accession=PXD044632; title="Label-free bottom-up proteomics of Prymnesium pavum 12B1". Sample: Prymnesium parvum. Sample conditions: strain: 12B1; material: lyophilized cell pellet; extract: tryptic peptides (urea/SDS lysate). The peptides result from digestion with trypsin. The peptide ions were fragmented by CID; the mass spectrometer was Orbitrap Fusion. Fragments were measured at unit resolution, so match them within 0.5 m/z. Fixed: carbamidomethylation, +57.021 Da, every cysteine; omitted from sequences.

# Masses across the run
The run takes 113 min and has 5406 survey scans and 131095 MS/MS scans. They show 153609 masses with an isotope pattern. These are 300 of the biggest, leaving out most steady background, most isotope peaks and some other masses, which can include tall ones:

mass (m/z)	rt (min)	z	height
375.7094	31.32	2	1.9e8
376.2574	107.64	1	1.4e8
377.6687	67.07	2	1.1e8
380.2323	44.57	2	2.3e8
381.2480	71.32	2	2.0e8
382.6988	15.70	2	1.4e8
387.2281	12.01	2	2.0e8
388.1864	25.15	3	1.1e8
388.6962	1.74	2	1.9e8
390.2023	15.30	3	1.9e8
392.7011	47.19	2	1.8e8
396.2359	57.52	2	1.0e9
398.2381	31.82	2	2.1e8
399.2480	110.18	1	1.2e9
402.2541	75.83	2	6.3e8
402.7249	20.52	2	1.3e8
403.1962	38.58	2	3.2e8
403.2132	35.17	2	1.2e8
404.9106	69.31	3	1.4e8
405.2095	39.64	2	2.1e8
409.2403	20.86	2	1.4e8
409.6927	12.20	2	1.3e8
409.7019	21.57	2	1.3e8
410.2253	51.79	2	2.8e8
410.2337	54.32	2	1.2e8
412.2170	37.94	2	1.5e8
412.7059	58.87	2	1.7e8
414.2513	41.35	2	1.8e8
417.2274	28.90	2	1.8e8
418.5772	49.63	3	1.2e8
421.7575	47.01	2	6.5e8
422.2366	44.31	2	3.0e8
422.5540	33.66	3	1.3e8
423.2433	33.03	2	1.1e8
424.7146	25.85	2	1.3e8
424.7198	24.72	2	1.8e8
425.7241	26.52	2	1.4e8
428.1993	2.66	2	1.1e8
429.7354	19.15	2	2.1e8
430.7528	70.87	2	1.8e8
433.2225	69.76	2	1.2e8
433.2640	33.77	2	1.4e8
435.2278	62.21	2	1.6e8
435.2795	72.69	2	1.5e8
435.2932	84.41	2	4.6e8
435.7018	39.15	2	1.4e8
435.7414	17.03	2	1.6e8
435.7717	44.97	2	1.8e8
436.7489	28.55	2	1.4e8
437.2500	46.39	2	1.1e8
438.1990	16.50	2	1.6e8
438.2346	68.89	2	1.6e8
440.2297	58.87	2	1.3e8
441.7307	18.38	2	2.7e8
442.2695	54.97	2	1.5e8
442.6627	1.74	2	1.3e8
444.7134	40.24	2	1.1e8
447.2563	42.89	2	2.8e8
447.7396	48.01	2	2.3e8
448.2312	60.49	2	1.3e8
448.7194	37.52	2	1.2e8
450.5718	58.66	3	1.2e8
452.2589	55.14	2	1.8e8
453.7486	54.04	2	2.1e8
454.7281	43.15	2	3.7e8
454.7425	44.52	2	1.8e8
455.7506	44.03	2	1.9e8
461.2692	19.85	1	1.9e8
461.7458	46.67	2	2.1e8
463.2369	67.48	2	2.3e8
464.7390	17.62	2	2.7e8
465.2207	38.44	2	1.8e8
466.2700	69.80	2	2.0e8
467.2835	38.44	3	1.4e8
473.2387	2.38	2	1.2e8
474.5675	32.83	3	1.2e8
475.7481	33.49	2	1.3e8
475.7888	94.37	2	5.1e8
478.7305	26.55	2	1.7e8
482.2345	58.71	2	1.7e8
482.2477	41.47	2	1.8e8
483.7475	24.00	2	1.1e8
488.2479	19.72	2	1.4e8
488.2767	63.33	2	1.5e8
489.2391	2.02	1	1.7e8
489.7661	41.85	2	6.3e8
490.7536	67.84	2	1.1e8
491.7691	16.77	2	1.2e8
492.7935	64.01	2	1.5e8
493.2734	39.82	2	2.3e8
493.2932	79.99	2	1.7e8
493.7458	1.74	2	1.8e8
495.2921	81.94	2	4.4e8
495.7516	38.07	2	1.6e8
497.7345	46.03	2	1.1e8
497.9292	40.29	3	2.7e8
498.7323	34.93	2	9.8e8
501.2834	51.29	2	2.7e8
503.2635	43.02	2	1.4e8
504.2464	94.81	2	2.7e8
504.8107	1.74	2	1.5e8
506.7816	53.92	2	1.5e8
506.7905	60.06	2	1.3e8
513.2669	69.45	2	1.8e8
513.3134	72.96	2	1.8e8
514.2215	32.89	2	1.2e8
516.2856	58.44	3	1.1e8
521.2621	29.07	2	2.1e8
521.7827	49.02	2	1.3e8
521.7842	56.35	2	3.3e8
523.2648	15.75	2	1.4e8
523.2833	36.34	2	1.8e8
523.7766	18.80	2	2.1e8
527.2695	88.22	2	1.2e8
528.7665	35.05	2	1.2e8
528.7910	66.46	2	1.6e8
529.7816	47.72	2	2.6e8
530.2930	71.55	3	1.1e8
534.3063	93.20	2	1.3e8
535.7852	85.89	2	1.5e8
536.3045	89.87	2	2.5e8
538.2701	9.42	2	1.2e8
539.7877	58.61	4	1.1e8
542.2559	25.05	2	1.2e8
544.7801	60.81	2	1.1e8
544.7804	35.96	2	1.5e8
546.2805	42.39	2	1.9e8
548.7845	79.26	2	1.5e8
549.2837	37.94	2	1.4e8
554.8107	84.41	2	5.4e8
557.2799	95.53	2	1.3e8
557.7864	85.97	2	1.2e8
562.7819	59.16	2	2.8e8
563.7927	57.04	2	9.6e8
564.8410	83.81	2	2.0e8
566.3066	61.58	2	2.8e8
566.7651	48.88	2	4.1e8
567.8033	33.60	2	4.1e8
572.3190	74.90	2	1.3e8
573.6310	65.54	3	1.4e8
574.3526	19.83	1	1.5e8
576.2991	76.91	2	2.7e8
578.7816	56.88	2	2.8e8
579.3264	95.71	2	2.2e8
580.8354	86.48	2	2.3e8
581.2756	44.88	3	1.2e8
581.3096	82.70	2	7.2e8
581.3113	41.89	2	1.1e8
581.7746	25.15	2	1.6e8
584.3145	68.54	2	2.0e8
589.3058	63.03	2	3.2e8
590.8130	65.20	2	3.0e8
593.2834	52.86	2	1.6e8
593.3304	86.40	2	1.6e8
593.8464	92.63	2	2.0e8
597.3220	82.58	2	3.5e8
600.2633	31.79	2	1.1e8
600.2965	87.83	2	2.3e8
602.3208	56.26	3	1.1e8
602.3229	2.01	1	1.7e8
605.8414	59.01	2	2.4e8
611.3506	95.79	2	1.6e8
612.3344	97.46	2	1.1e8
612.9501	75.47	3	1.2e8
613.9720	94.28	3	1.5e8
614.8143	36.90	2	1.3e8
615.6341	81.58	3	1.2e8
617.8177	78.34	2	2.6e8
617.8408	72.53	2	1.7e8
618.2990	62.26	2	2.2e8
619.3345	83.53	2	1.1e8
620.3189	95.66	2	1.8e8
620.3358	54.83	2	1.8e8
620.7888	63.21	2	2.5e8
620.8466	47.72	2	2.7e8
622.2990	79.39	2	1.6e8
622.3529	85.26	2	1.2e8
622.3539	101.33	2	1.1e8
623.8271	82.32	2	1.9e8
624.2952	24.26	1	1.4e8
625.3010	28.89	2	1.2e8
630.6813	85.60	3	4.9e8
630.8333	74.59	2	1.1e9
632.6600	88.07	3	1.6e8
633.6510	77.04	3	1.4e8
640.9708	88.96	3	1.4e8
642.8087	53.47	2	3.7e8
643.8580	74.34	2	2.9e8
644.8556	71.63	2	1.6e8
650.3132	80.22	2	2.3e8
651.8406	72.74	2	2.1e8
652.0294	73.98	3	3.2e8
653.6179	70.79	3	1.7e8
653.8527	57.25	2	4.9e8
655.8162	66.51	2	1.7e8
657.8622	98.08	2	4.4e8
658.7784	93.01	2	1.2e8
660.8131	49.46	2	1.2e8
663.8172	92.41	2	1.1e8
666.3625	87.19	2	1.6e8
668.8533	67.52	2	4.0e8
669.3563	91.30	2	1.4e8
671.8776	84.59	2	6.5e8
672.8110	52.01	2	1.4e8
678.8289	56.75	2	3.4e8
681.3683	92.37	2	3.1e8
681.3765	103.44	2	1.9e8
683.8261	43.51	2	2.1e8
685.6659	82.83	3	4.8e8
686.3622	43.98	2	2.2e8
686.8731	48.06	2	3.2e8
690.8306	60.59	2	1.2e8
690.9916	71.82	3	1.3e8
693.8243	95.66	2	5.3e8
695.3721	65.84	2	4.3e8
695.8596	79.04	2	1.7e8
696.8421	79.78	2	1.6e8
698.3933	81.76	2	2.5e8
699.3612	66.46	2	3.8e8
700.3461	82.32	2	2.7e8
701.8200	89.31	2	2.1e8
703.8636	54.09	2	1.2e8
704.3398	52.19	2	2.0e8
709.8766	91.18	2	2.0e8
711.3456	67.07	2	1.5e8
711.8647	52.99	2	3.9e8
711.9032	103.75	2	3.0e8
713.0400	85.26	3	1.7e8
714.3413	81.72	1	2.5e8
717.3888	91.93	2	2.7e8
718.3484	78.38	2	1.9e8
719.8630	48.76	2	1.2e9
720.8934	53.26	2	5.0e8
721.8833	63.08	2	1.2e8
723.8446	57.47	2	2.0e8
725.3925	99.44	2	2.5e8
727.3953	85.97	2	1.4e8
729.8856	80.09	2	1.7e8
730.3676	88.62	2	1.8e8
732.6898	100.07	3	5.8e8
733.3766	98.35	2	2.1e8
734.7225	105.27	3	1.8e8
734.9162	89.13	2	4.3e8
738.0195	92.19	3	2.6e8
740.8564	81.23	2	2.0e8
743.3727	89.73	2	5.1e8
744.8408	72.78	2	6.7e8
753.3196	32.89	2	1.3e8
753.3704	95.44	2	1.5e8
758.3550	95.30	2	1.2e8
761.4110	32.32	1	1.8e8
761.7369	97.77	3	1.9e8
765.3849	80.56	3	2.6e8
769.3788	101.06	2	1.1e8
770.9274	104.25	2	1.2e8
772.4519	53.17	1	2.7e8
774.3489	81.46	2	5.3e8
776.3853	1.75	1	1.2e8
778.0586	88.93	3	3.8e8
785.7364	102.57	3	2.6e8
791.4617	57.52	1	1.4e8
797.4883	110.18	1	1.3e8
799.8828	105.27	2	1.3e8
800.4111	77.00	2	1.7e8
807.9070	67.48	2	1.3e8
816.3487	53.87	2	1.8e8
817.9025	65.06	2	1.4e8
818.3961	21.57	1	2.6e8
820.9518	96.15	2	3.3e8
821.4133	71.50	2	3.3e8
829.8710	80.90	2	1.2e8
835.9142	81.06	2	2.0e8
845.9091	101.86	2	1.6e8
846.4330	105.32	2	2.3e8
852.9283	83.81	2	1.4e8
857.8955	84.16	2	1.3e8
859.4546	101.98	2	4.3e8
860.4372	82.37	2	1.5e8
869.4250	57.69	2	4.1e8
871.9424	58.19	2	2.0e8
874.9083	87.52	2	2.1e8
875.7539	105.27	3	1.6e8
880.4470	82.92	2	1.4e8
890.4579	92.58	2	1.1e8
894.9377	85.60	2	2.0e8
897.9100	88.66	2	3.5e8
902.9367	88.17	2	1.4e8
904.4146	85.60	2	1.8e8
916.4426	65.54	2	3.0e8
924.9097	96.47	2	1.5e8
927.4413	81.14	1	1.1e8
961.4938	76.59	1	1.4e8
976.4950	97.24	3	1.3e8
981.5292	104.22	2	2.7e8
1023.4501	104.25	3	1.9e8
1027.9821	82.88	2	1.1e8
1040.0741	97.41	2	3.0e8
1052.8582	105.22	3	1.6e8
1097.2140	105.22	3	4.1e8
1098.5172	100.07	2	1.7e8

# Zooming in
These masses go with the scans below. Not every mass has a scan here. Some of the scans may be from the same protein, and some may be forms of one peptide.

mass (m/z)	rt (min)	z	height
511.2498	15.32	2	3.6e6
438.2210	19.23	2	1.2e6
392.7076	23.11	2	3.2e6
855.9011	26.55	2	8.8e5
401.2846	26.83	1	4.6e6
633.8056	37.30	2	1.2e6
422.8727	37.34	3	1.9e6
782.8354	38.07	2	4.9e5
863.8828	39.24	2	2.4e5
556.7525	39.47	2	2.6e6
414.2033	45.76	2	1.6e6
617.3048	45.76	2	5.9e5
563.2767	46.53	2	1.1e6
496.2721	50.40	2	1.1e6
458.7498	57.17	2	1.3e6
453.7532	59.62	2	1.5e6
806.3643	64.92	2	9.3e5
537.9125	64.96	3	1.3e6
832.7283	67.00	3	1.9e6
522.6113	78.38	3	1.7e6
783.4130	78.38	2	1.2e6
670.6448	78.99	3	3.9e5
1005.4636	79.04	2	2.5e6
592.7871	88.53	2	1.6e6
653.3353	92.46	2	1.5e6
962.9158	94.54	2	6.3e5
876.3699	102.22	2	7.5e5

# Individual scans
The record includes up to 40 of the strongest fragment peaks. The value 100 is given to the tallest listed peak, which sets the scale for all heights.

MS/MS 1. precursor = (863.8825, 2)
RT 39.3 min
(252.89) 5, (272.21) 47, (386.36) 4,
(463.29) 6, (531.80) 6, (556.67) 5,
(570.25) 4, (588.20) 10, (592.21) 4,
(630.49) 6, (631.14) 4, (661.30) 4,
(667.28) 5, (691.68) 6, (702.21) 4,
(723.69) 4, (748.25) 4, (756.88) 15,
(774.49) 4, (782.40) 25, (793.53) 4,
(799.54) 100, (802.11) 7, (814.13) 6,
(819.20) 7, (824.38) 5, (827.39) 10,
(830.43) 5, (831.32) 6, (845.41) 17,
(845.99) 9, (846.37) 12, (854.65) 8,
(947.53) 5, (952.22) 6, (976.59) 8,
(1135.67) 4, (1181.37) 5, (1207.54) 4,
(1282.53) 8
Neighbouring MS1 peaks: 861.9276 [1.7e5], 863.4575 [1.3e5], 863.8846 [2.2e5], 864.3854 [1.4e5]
Fragment ions:
463.29  y3
592.21  y4
947.53  y7
531.80  y8++
756.88  y12++
1135.67  b10
Best match: VDSFTDDQKVECQR
Posterior probability: 99%
Protein: Ras-related GTP-binding protein (AB1Y20_016091, A0AB34K3A2)

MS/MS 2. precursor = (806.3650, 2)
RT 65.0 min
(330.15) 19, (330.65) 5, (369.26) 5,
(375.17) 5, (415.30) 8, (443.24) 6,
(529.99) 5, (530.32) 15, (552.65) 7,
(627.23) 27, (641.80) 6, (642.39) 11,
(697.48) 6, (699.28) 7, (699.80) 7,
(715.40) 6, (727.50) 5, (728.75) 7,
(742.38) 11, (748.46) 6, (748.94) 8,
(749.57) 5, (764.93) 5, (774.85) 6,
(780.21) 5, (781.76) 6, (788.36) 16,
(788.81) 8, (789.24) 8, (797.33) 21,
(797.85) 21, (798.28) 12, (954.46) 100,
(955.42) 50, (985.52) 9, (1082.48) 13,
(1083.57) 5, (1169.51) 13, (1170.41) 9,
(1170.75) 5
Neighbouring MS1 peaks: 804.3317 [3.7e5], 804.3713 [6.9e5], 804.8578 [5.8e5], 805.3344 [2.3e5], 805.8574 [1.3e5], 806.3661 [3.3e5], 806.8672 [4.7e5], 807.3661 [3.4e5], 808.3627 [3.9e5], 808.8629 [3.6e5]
Fragment ions:
627.23  y5
742.38  y6
954.46  y8
1082.48  y9
1169.51  y10
641.80  y11++
699.28  y12++
748.94  y13++
330.15  b3
443.24  b4
530.32  b5
985.52  b9
415.30  a4
727.50  a7
797.33  parent-H2O++
955.42  y8 iso1
1083.57  y9 iso1
1170.41  y10 iso1
Best match: DVDLSKPDDYMASR
Posterior probability: 99%
Protein: Dipeptidase (AB1Y20_004380, A0AB34IZ61)

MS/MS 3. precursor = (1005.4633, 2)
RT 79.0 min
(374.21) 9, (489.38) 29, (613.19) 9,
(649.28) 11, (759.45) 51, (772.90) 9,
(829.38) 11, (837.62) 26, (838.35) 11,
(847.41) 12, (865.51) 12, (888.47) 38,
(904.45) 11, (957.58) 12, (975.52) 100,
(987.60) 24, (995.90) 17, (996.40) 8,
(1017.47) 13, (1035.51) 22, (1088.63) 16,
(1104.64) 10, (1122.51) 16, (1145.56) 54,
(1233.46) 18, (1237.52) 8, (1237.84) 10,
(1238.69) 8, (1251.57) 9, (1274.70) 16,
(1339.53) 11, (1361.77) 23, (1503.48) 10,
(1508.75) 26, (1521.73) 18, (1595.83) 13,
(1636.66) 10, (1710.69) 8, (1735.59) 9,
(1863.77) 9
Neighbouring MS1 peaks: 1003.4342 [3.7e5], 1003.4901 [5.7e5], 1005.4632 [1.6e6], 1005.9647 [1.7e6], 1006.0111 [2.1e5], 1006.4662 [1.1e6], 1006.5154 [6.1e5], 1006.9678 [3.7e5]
Fragment ions:
374.21  y3
489.38  y4
759.45  y7
888.47  y8
975.52  y9
1088.63  y10
1145.56  y11
1274.70  y12
1361.77  y13
1508.75  y14
1595.83  y15
1710.69  y16
649.28  b6
865.51  b8
1035.51  b10
1122.51  b11
1251.57  b12
1521.73  b15
1636.66  b16
1863.77  b18
957.58  y9-H2O
847.41  b8-H2O
904.45  b9-H2O
1017.47  b10-H2O
996.40  parent-H2O++
Best match: EVADSFSEGLSEGNVDVQK
Posterior probability: 99%
Protein: Sec-independent protein translocase protein TatA (AB1Y20_020192, A0AB34JWW6)

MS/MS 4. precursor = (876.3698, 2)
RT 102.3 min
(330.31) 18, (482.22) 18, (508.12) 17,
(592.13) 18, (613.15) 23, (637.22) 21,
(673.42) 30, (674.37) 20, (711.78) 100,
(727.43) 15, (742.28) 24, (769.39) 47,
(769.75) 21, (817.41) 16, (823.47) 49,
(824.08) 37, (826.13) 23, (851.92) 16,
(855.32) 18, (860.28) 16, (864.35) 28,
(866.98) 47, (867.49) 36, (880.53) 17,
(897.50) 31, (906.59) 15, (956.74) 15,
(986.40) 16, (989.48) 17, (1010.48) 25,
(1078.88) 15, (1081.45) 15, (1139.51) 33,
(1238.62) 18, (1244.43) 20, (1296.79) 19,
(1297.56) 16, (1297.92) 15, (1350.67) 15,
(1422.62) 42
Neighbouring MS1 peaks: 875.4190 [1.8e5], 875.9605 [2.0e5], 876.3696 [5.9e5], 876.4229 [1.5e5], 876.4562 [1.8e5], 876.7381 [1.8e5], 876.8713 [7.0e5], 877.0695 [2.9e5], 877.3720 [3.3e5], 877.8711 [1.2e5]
Fragment ions:
508.12  y4
897.50  y7
1010.48  y8
1139.51  y9
1422.62  y12
711.78  y12++
769.39  y13++
330.31  b3
613.15  b6
742.28  b7
855.32  b8
1244.43  b11
637.22  y5-H2O
866.98  parent-H2O++
Best match: DVDPDAELNQFMDDK
Posterior probability: 90%
Protein: Uncharacterized protein (AB1Y20_007841, A0AB34ISQ9)

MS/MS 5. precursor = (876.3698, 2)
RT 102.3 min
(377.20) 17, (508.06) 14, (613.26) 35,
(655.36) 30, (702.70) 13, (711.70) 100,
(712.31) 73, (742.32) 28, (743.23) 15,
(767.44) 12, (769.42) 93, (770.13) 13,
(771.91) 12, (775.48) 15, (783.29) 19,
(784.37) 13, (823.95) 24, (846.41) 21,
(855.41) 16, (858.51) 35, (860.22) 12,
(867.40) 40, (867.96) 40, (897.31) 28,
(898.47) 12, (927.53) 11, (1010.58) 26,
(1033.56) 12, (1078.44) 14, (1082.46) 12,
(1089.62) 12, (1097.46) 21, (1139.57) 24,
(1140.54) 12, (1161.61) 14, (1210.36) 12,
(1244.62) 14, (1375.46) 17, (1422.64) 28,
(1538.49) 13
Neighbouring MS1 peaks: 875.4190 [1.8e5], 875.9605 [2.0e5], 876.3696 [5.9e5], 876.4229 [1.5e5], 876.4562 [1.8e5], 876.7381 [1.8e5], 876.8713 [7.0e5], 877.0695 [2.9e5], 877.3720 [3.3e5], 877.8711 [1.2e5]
Same precursor as scan 4 and at about the same time. The peaks in common include scan 4's b8, b11, y7, y8, y9, y12, y12++ and y13++.
Fragment ions:
377.20  y3
655.36  y5
783.29  y6
897.31  y7
1010.58  y8
1139.57  y9
1422.64  y12
711.70  y12++
769.42  y13++
613.26  b6
742.32  b7
855.41  b8
1097.46  b10
1244.62  b11
1375.46  b12
867.40  parent-H2O++
743.23  b7 iso1
898.47  y7 iso1
1140.54  y9 iso1
Best match: DVDPDAELNQFMDDK
Posterior probability: 99%
Protein: Uncharacterized protein (AB1Y20_007841, A0AB34ISQ9)

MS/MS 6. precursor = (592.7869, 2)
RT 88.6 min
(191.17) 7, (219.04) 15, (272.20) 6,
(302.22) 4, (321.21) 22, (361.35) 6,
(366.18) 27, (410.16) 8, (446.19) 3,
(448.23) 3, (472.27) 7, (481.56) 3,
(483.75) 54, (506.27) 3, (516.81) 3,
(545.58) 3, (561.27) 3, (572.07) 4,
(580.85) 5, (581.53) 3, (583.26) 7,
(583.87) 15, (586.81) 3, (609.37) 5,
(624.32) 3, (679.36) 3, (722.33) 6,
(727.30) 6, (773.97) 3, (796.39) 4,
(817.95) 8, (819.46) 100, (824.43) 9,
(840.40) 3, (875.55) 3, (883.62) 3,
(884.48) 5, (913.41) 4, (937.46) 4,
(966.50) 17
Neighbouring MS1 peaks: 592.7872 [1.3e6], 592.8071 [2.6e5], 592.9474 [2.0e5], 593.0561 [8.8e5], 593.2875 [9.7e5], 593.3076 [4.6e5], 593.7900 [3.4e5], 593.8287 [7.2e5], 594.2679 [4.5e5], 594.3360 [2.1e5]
Fragment ions:
272.20  y2
506.27  y4
722.33  y6
819.46  y7
410.16  y7++
966.50  y8
483.75  y8++
219.04  b2
366.18  b3
679.36  b6
913.41  b8
191.17  a2
583.87  parent-H2O++
Best match: FAFPSESFPR
Posterior probability: 99%
Protein: Dipeptidase (AB1Y20_004380, A0AB34IZ61)

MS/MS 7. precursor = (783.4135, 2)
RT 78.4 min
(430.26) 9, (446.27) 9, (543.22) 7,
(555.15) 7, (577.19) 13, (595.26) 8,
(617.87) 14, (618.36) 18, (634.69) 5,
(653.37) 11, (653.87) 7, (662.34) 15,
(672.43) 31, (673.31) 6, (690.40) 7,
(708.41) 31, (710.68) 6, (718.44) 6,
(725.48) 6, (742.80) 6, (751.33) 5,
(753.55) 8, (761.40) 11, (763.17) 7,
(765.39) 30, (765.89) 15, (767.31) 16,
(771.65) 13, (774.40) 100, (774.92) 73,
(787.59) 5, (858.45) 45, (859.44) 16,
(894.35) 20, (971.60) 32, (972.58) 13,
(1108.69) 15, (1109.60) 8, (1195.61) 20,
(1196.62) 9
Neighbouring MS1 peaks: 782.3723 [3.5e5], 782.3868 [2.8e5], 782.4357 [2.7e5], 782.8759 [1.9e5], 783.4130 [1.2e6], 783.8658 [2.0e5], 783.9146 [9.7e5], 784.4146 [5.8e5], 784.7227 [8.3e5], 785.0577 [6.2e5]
Fragment ions:
543.22  y5
672.43  y6
858.45  y8
971.60  y9
1108.69  y10
1195.61  y11
662.34  y12++
595.26  b5
708.41  b6
894.35  b8
653.37  y12-H2O++
577.19  b5-H2O
690.40  b6-H2O
761.40  b7-H2O
751.33  a7
430.26  y4 or a4
774.40  parent-H2O++
673.31  y6 iso1
859.44  y8 iso1
972.58  y9 iso1
1109.60  y10 iso1
1196.62  y11 iso1
Best match: EIQSHLADELALAR
Posterior probability: 99%
Protein: Ras-related GTP-binding protein (AB1Y20_016091, A0AB34K3A2)

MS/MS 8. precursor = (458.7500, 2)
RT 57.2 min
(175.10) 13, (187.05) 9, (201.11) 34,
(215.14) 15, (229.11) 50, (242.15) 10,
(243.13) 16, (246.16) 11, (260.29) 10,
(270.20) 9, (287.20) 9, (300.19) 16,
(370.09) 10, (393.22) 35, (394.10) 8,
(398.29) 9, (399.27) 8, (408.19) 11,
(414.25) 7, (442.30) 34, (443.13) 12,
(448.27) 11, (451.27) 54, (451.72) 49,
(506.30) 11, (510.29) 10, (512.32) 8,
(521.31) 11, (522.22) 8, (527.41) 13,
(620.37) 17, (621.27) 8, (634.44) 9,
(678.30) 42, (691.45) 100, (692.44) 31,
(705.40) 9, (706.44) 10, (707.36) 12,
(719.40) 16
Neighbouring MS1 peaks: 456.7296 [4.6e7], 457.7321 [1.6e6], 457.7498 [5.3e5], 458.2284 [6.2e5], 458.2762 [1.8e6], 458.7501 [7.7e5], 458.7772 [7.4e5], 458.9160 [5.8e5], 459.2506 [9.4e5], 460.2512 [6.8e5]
Fragment ions: no ion series assigned
Best match: no reliable match

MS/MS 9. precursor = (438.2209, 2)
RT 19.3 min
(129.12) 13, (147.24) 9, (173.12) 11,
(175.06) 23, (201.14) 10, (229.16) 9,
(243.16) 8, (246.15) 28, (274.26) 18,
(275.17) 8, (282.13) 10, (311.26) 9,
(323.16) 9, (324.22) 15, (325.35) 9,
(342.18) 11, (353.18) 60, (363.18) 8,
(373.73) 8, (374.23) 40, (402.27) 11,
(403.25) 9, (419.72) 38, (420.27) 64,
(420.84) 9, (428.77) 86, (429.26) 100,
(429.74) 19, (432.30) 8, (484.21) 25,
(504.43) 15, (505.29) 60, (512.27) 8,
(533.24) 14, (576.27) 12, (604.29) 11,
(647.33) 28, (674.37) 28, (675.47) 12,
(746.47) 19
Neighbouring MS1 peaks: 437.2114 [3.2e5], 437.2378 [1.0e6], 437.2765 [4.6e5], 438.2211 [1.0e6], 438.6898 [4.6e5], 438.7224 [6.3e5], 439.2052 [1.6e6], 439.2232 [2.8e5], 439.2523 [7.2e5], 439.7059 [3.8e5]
Fragment ions:
175.06  y1
246.15  y2
374.23  y3
505.29  y4
576.27  y5
647.33  y6
324.22  y6++
746.47  y7
373.73  y7++
229.16  b2
282.13  b3-H2O
353.18  b4-H2O
484.21  b5-H2O
201.14  a2
429.26  parent-H2O++
Best match: EVAAMQAR
Posterior probability: 99%
Protein: Dipeptidase (AB1Y20_004380, A0AB34IZ61)

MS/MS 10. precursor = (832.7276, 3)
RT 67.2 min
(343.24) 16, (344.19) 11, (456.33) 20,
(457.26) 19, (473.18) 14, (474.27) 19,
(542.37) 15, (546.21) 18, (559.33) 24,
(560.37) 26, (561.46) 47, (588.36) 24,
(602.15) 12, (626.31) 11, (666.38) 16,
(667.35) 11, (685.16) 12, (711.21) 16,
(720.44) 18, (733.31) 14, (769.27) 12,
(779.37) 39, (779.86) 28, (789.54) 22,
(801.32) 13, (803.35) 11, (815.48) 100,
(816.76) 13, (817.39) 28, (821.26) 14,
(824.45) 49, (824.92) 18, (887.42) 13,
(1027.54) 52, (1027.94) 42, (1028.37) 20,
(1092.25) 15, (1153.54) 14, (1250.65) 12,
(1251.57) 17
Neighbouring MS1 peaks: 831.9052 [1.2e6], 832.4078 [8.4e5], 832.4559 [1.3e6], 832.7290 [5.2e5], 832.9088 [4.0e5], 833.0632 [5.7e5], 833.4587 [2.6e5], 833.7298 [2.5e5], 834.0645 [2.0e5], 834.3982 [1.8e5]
Fragment ions: no ion series assigned
Best match: none found

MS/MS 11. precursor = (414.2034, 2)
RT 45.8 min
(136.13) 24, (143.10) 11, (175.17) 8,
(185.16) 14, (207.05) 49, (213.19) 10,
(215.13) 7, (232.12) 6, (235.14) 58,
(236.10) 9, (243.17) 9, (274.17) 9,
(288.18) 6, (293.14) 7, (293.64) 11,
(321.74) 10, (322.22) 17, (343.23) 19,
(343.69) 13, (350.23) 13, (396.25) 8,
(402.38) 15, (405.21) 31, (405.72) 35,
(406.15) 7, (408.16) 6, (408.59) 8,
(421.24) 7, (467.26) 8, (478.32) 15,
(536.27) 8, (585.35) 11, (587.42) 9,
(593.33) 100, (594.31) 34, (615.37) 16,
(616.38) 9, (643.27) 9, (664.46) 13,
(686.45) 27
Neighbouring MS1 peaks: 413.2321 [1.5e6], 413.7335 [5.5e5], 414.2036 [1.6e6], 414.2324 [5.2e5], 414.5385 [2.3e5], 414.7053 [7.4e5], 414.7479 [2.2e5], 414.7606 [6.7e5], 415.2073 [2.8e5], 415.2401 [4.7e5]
Fragment ions:
175.17  y1
274.17  y2
421.24  y3
478.32  y4
593.33  y5
664.46  y6
235.14  b2
350.23  b3
288.18  y5-H2O++
536.27  b5-H2O
207.05  a2
322.22  a3
405.21  parent-H2O++
594.31  y5 iso1
Best match: YADGFVR
Posterior probability: 99%
Protein: Dipeptidase (AB1Y20_004380, A0AB34IZ61)

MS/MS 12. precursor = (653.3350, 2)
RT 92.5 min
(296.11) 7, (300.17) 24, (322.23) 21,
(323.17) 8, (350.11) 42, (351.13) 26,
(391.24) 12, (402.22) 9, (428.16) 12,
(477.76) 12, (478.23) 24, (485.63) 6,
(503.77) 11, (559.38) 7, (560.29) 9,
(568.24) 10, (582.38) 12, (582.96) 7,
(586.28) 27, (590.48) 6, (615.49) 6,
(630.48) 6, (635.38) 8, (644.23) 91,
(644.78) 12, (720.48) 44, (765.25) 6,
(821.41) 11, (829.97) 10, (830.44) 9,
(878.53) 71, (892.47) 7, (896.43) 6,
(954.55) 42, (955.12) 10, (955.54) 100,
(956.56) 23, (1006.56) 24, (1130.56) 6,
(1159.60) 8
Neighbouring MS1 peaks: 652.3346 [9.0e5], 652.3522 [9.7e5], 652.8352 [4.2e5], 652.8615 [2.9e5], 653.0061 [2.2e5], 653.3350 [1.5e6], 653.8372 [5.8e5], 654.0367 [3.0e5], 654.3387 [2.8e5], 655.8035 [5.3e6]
Fragment ions:
720.48  y6
821.41  y7
878.53  y8
1006.56  y9
503.77  y9++
560.29  y10++
300.17  b3
428.16  b4
586.28  b6
830.44  b8
1159.60  b11
402.22  y7-H2O++
568.24  b6-H2O
644.23  parent-H2O++
Best match: DALQGTPFDLTK
Posterior probability: 99%
Protein: Dipeptidase (AB1Y20_004380, A0AB34IZ61)

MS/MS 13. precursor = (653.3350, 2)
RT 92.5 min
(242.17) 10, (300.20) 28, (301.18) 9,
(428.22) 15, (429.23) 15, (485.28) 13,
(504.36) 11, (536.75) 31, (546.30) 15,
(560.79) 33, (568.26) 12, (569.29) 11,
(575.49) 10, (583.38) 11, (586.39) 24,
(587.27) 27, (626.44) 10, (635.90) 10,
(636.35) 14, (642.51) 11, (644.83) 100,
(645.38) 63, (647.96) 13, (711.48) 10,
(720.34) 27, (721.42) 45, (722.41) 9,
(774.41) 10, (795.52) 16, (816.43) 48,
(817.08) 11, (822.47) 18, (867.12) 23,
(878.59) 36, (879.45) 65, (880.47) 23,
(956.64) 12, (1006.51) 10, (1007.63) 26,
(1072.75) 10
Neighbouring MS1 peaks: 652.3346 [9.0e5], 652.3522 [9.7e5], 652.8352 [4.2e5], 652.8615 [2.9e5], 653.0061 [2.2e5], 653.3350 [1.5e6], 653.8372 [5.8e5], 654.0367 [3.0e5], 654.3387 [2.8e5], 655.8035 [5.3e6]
Same precursor as scan 12 and at about the same time. The peaks in common include scan 12's b3, b4, b6, y6, y8, y9 and y10++.
Fragment ions:
720.34  y6
878.59  y8
1006.51  y9
560.79  y10++
300.20  b3
428.22  b4
485.28  b5
586.39  b6
568.26  b6-H2O
644.83  parent-H2O++
Best match: DALQGTPFDLTK
Posterior probability: 90%
Protein: Dipeptidase (AB1Y20_004380, A0AB34IZ61)

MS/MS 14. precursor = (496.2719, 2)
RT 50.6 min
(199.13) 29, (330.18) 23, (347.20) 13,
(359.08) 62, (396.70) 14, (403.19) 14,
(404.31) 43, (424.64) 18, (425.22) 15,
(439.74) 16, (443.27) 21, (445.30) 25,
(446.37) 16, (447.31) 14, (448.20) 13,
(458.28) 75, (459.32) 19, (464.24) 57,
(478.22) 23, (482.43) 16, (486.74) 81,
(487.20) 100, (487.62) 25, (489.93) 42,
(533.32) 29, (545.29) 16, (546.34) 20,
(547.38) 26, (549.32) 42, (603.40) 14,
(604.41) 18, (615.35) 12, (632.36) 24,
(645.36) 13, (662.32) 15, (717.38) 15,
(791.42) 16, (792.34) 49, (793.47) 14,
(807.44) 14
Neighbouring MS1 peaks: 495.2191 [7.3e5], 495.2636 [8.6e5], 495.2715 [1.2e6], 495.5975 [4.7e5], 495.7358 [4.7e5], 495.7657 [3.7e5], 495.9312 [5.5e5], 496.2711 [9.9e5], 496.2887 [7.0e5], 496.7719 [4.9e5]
Fragment ions:
347.20  y3
549.32  y5
662.32  y6
330.18  b3
443.27  b4
645.36  b6
199.13  b2-H2O
425.22  b4-H2O
487.20  parent-H2O++
Best match: TDLLTTATR
Posterior probability: 99%
Protein: Uncharacterized protein (AB1Y20_017460, A0AB34JP31)

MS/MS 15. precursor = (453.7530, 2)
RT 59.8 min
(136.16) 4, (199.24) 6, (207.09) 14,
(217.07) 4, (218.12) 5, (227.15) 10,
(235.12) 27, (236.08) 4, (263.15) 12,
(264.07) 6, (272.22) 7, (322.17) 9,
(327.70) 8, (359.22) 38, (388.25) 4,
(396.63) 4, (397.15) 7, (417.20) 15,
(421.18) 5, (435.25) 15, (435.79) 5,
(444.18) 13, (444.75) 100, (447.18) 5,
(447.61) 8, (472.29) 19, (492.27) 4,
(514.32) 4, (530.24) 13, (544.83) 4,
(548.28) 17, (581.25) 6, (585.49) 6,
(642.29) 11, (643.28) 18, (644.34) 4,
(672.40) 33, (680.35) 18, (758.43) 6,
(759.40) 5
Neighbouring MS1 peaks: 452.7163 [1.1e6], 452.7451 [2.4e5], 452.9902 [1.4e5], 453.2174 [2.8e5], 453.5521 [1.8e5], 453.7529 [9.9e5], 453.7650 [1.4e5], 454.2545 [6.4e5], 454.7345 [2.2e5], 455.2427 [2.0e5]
Fragment ions:
272.22  y2
359.22  y3
472.29  y4
585.49  y5
672.40  y6
235.12  b2
322.17  b3
435.25  b4
548.28  b5
327.70  y6-H2O++
217.07  b2-H2O
417.20  b4-H2O
530.24  b5-H2O
207.09  a2
444.75  parent-H2O++
136.16  immonium Y
Best match: AYSLLSPR
Posterior probability: 99%
Protein: Dipeptidase (AB1Y20_004380, A0AB34IZ61)

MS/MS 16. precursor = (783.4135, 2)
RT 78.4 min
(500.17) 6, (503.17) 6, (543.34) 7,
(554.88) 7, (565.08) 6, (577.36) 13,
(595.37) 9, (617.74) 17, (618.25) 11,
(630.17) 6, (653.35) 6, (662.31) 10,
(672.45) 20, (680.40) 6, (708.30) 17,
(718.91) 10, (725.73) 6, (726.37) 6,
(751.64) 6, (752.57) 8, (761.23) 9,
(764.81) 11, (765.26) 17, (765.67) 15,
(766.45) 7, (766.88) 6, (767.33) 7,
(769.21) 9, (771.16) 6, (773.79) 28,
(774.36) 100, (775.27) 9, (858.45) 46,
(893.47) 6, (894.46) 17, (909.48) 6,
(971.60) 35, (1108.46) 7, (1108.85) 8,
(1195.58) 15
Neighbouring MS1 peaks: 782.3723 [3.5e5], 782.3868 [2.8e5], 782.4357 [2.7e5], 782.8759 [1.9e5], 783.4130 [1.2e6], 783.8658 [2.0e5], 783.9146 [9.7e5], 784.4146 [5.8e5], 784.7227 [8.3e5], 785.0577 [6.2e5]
The same precursor as scan 7 and at about the same time. Shared peaks include scan 7's b8, y5, y6, y8, y9, y10, y11 and y12++.
Fragment ions:
543.34  y5
672.45  y6
858.45  y8
971.60  y9
1108.85  y10
554.88  y10++
1195.58  y11
662.31  y12++
718.91  y13++
595.37  b5
708.30  b6
894.46  b8
577.36  b5-H2O
680.40  a6
774.36  parent-H2O++
Best match: EIQSHLADELALAR
Posterior probability: 99%
Protein: Ras-related GTP-binding protein (AB1Y20_016091, A0AB34K3A2)

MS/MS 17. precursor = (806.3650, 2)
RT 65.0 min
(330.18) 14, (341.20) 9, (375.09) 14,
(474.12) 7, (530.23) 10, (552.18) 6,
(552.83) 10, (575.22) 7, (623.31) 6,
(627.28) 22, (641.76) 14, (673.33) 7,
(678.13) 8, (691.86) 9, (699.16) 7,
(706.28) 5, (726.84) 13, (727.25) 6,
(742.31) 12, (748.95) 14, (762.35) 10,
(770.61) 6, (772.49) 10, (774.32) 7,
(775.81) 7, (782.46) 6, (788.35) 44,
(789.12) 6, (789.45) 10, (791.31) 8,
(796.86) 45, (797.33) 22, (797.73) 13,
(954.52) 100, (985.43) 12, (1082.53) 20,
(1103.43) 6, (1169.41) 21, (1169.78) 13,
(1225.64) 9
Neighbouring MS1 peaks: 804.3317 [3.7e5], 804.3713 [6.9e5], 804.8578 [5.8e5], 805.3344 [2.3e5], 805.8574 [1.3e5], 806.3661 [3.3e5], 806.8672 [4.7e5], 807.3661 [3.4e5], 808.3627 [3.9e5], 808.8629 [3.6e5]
The same precursor as scan 2 and at about the same time. Shared peaks include scan 2's b9, y5, y6, y8, y9, y10, y11++ and y13++.
Fragment ions:
627.28  y5
742.31  y6
954.52  y8
1082.53  y9
1169.41  y10
641.76  y11++
748.95  y13++
330.18  b3
530.23  b5
985.43  b9
797.33  parent-H2O++
Best match: DVDLSKPDDYMASR
Posterior probability: 99%
Protein: Dipeptidase (AB1Y20_004380, A0AB34IZ61)

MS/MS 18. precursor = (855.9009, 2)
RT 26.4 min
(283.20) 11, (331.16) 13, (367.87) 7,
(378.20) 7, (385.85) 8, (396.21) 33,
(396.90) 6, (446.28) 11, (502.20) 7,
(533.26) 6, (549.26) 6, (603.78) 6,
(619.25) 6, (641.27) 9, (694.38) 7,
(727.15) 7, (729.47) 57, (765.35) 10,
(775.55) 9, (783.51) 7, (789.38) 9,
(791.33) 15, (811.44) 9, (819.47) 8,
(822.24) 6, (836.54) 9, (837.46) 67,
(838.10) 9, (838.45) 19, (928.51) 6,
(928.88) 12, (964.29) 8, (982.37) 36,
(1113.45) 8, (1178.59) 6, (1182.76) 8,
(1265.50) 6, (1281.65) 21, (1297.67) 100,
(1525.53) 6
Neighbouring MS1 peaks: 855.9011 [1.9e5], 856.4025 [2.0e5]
Fragment ions:
331.16  y3
446.28  y4
533.26  y5
729.47  y7
928.51  y9
1113.45  y12
1297.67  y14
783.51  b12
982.37  b14
1178.59  b16
1265.50  b17
396.21  b7-H2O
694.38  b11-H2O
765.35  b12-H2O
836.54  b13-H2O
964.29  b14-H2O
Best match: GGGGGGAPSGGAAQPVSDPSK
Posterior probability: 90%
Protein: Uncharacterized protein (AB1Y20_011224, A0AB34IM99)

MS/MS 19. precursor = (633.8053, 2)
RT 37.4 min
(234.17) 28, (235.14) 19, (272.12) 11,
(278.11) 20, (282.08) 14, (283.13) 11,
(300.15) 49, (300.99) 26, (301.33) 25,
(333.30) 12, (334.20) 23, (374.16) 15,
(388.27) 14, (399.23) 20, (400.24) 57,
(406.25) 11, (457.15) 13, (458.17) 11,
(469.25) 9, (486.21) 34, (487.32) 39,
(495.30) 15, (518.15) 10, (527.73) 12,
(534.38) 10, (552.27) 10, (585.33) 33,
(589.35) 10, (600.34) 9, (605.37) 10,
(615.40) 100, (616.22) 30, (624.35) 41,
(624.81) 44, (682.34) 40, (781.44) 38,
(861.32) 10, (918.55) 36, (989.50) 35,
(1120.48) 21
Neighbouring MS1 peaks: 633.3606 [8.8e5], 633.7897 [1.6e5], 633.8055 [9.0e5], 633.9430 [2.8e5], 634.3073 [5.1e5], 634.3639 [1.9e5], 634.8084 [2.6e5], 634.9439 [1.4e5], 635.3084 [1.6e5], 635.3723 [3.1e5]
Fragment ions:
406.25  y4
682.34  y6
781.44  y7
918.55  y8
989.50  y9
495.30  y9++
278.11  b2
486.21  b4
585.33  b5
861.32  b7
1120.48  b10
388.27  y4-H2O
518.15  y5-NH3
469.25  b4-NH3
624.81  parent-H2O++
Best match: YNAHVFETSAK
Posterior probability: 99%
Protein: Uncharacterized protein (AB1Y20_003767, A0AB34J5U9)

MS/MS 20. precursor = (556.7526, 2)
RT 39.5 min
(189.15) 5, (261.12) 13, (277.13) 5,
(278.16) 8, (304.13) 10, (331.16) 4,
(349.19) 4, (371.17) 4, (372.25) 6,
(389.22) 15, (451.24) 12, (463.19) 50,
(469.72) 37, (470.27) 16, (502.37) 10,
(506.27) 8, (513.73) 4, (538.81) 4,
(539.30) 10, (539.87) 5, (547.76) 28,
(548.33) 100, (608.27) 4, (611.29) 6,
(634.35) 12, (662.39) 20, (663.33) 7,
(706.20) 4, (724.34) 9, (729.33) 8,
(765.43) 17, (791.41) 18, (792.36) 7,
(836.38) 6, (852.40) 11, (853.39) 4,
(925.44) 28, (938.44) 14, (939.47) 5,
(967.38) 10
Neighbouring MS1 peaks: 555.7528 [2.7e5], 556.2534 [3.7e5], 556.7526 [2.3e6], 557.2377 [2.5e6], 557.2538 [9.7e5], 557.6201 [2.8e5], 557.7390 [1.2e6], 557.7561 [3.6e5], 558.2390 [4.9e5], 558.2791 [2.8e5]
Fragment ions:
261.12  y2
389.22  y3
502.37  y4
662.39  y5
791.41  y6
938.44  y7
469.72  y7++
513.73  y8++
451.24  b4
611.29  b5
724.34  b6
852.40  b7
371.17  y3-H2O
372.25  y3-NH3
304.13  b3-H2O
706.20  b6-H2O
547.76  parent-H2O++
663.33  y5 iso1
792.36  y6 iso1
853.39  b7 iso1
939.47  y7 iso1
Best match: SSFECLQNK
Posterior probability: 99%
Protein: Uncharacterized protein (AB1Y20_003767, A0AB34J5U9)

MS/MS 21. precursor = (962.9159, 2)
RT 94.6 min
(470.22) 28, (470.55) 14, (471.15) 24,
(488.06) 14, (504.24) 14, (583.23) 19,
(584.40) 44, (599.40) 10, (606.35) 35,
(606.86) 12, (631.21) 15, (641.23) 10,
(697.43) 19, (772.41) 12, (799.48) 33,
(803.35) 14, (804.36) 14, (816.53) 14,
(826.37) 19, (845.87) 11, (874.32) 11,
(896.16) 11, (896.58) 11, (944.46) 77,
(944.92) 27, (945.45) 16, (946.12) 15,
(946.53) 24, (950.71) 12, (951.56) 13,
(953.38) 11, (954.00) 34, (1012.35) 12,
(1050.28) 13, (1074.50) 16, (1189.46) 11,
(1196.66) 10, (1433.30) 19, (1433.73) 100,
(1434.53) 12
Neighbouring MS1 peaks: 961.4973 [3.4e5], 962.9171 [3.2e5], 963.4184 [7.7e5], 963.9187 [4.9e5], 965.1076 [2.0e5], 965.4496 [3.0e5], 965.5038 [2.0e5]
Fragment ions:
641.23  y5
799.48  y7
946.53  y8
1074.50  y10
1189.46  y11
1433.73  y13
845.87  y15++
954.00  parent-H2O++
1434.53  y13 iso1
Best match: SFEQPFDGAFGTSEYSR
Posterior probability: 90%
Protein: DUF6816 domain-containing protein (AB1Y20_007106, A0AB34IZH8)

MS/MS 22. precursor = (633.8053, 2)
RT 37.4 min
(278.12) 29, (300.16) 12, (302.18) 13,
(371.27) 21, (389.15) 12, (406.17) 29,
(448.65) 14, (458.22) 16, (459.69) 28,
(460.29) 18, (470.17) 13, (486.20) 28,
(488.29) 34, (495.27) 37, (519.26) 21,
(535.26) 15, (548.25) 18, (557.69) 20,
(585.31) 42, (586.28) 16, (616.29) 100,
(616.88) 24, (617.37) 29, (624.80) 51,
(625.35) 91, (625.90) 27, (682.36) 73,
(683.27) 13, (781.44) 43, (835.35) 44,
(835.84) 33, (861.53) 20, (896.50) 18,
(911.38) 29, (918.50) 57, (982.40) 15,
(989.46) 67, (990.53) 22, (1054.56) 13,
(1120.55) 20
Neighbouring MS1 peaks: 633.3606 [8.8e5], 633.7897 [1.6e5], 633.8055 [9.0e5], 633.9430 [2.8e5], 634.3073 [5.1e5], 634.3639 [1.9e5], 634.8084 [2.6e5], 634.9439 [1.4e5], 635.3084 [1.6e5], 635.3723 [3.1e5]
The same precursor as scan 19 and at about the same time. Shared peaks include scan 19's b7, b10, y4, y6, y7, y8, y9 and y9++.
Fragment ions:
406.17  y4
535.26  y5
682.36  y6
781.44  y7
918.50  y8
459.69  y8++
989.46  y9
495.27  y9++
278.12  b2
486.20  b4
585.31  b5
861.53  b7
1120.55  b10
389.15  y4-NH3
458.22  a4
624.80  parent-H2O++
586.28  b5 iso1
683.27  y6 iso1
990.53  y9 iso1
Best match: YNAHVFETSAK
Posterior probability: 99%
Protein: Uncharacterized protein (AB1Y20_003767, A0AB34J5U9)

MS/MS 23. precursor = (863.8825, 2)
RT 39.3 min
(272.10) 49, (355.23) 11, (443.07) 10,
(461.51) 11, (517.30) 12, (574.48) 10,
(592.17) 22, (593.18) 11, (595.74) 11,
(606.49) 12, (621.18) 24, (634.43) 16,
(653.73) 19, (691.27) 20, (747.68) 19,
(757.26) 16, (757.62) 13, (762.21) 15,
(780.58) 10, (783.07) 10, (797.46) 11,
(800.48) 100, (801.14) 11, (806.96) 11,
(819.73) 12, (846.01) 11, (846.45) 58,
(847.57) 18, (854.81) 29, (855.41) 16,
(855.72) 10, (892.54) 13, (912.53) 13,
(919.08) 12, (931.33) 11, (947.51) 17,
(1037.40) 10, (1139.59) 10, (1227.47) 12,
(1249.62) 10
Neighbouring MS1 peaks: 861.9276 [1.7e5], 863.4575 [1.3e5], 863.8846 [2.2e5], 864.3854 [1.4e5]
Fragment ions:
592.17  y4
691.27  y5
947.51  y7
762.21  b7-H2O
854.81  parent-H2O++
593.18  y4 iso1
Best match: VDSFTDDQKVECQR
Posterior probability: 90%
Protein: Ras-related GTP-binding protein (AB1Y20_016091, A0AB34K3A2)

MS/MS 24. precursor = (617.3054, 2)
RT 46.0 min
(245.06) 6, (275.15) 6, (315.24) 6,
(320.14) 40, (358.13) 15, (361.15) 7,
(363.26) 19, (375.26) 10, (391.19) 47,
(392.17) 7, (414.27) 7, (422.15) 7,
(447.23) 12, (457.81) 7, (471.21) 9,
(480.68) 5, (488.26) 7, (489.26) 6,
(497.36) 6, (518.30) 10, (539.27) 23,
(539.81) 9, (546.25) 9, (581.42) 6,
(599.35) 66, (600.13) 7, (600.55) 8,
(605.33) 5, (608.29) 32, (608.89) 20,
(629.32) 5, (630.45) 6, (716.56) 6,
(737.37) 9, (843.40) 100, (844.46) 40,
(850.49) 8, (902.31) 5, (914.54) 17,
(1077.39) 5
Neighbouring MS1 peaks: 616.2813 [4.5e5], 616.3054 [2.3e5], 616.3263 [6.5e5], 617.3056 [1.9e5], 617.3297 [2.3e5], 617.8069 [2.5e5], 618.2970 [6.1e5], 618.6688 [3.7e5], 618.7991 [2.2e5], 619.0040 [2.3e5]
Fragment ions:
275.15  y3
447.23  y5
518.30  y6
843.40  y9
422.15  y9++
914.54  y10
457.81  y10++
1077.39  y11
539.27  y11++
320.14  b3
391.19  b4
488.26  b5
716.56  b7
902.31  b9
315.24  y4-NH3
471.21  b5-NH3
363.26  a4
599.35  b6-H2O or y7-H2O
608.29  parent-H2O++
392.17  b4 iso1
844.46  y9 iso1
Best match: GVYAPEVADGAGK
Posterior probability: 99%
Protein: Uncharacterized protein (AB1Y20_007841, A0AB34ISQ9)

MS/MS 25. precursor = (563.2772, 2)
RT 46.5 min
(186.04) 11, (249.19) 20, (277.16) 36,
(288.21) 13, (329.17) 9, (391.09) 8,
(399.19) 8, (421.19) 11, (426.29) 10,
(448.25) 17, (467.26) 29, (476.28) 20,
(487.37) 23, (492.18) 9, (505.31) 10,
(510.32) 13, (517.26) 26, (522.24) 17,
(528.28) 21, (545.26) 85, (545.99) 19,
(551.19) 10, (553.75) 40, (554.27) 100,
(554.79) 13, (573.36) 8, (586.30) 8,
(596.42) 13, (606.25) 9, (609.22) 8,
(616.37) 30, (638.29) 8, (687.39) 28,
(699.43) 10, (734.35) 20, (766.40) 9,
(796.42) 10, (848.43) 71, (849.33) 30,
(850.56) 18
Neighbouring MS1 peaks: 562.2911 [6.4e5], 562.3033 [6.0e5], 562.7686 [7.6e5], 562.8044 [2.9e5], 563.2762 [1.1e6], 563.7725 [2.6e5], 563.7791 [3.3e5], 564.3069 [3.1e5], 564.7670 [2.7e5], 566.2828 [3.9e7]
Fragment ions:
288.21  y2
517.26  y4
616.37  y5
687.39  y6
476.28  y8++
510.32  b5
609.22  b6
421.19  b4-H2O
492.18  b5-H2O
554.27  parent-H2O++
Best match: SSTYAVNDLR
Posterior probability: 99%
Protein: Uncharacterized protein (AB1Y20_017460, A0AB34JP31)

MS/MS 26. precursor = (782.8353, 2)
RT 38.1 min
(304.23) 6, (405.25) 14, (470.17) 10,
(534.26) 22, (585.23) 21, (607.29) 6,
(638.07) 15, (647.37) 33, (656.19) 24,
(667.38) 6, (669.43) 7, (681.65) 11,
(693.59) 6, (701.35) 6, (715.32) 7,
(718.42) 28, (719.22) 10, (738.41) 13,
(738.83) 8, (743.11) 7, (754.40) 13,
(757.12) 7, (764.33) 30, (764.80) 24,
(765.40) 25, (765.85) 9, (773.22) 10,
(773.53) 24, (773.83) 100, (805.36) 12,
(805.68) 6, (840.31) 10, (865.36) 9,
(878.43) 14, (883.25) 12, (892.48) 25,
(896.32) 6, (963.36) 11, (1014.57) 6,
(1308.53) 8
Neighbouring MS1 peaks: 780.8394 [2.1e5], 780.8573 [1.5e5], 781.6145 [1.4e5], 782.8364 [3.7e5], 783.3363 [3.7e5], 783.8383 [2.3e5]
Fragment ions:
304.23  y2
405.25  y3
534.26  y4
647.37  y5
718.42  y6
805.36  y7
892.48  y8
963.36  y9
1308.53  y12
701.35  y6-NH3
470.17  b4-NH3
585.23  b5-NH3
656.19  b6-NH3
1014.57  b10-NH3
773.83  parent-H2O++
719.22  y6 iso1
Best match: QQDDDASSAIETER
Posterior probability: 99%
Protein: Uncharacterized protein (AB1Y20_017460, A0AB34JP31)

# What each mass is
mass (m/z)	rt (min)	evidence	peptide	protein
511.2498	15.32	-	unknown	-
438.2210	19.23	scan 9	EVAAMQAR	Dipeptidase (A0AB34IZ61)
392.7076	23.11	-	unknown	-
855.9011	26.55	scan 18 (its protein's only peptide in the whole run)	GGGGGGAPSGGAAQPVSDPSK	Uncharacterized protein (A0AB34IM99) (rests on one peptide)
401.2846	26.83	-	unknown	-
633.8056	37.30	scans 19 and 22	YNAHVFETSAK	Uncharacterized protein (A0AB34J5U9)
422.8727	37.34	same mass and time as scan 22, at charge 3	YNAHVFETSAK	Uncharacterized protein (A0AB34J5U9)
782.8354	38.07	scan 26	QQDDDASSAIETER	Uncharacterized protein (A0AB34JP31)
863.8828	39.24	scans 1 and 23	VDSFTDDQKVECQR	Ras-related GTP-binding protein (A0AB34K3A2)
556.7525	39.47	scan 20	SSFECLQNK	Uncharacterized protein (A0AB34J5U9)
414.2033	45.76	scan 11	YADGFVR	Dipeptidase (A0AB34IZ61)
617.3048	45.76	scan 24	GVYAPEVADGAGK	Uncharacterized protein (A0AB34ISQ9)
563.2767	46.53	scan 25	SSTYAVNDLR	Uncharacterized protein (A0AB34JP31)
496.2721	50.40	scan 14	TDLLTTATR	Uncharacterized protein (A0AB34JP31)
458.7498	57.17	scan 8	unknown	-
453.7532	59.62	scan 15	AYSLLSPR	Dipeptidase (A0AB34IZ61)
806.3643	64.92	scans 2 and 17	DVDLSKPDDYMASR	Dipeptidase (A0AB34IZ61)
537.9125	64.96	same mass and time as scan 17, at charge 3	DVDLSKPDDYMASR	Dipeptidase (A0AB34IZ61)
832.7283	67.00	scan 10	unknown	-
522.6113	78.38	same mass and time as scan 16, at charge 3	EIQSHLADELALAR	Ras-related GTP-binding protein (A0AB34K3A2)
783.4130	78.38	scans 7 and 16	EIQSHLADELALAR	Ras-related GTP-binding protein (A0AB34K3A2)
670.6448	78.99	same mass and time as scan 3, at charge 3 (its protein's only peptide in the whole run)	EVADSFSEGLSEGNVDVQK	Sec-independent protein translocase protein TatA (A0AB34JWW6) (rests on one peptide)
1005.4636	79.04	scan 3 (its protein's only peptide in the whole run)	EVADSFSEGLSEGNVDVQK	Sec-independent protein translocase protein TatA (A0AB34JWW6) (rests on one peptide)
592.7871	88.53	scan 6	FAFPSESFPR	Dipeptidase (A0AB34IZ61)
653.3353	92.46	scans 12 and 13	DALQGTPFDLTK	Dipeptidase (A0AB34IZ61)
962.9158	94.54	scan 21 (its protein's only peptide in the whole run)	SFEQPFDGAFGTSEYSR	DUF6816 domain-containing protein (A0AB34IZH8) (rests on one peptide)
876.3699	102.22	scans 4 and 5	DVDPDAELNQFMDDK	Uncharacterized protein (A0AB34ISQ9)

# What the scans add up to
- Scans 1, 7, 16 and 23: 2 peptides of Ras-related GTP-binding protein (AB1Y20_016091, A0AB34K3A2). These scans cover residues 127-154 of its 325 residues.
- Scans 2, 6, 9, 11, 12, 13, 15 and 17: 6 peptides of Dipeptidase (AB1Y20_004380, A0AB34IZ61). These scans cover residues 231-244, 290-297, 335-346, 359-368, 458-465 and 516-522 of its 687 residues.
- Scans 4, 5 and 24: 2 peptides of Uncharacterized protein (AB1Y20_007841, A0AB34ISQ9). These scans cover residues 96-108 and 167-181 of its 344 residues.
- Scans 14, 25 and 26: 3 peptides of Uncharacterized protein (AB1Y20_017460, A0AB34JP31). These scans cover residues 161-170, 287-295 and 1177-1190 of its 1205 residues.
- Scans 19, 20 and 22: 2 peptides of Uncharacterized protein (AB1Y20_003767, A0AB34J5U9). These scans cover residues 90-98 and 144-154 of its 200 residues.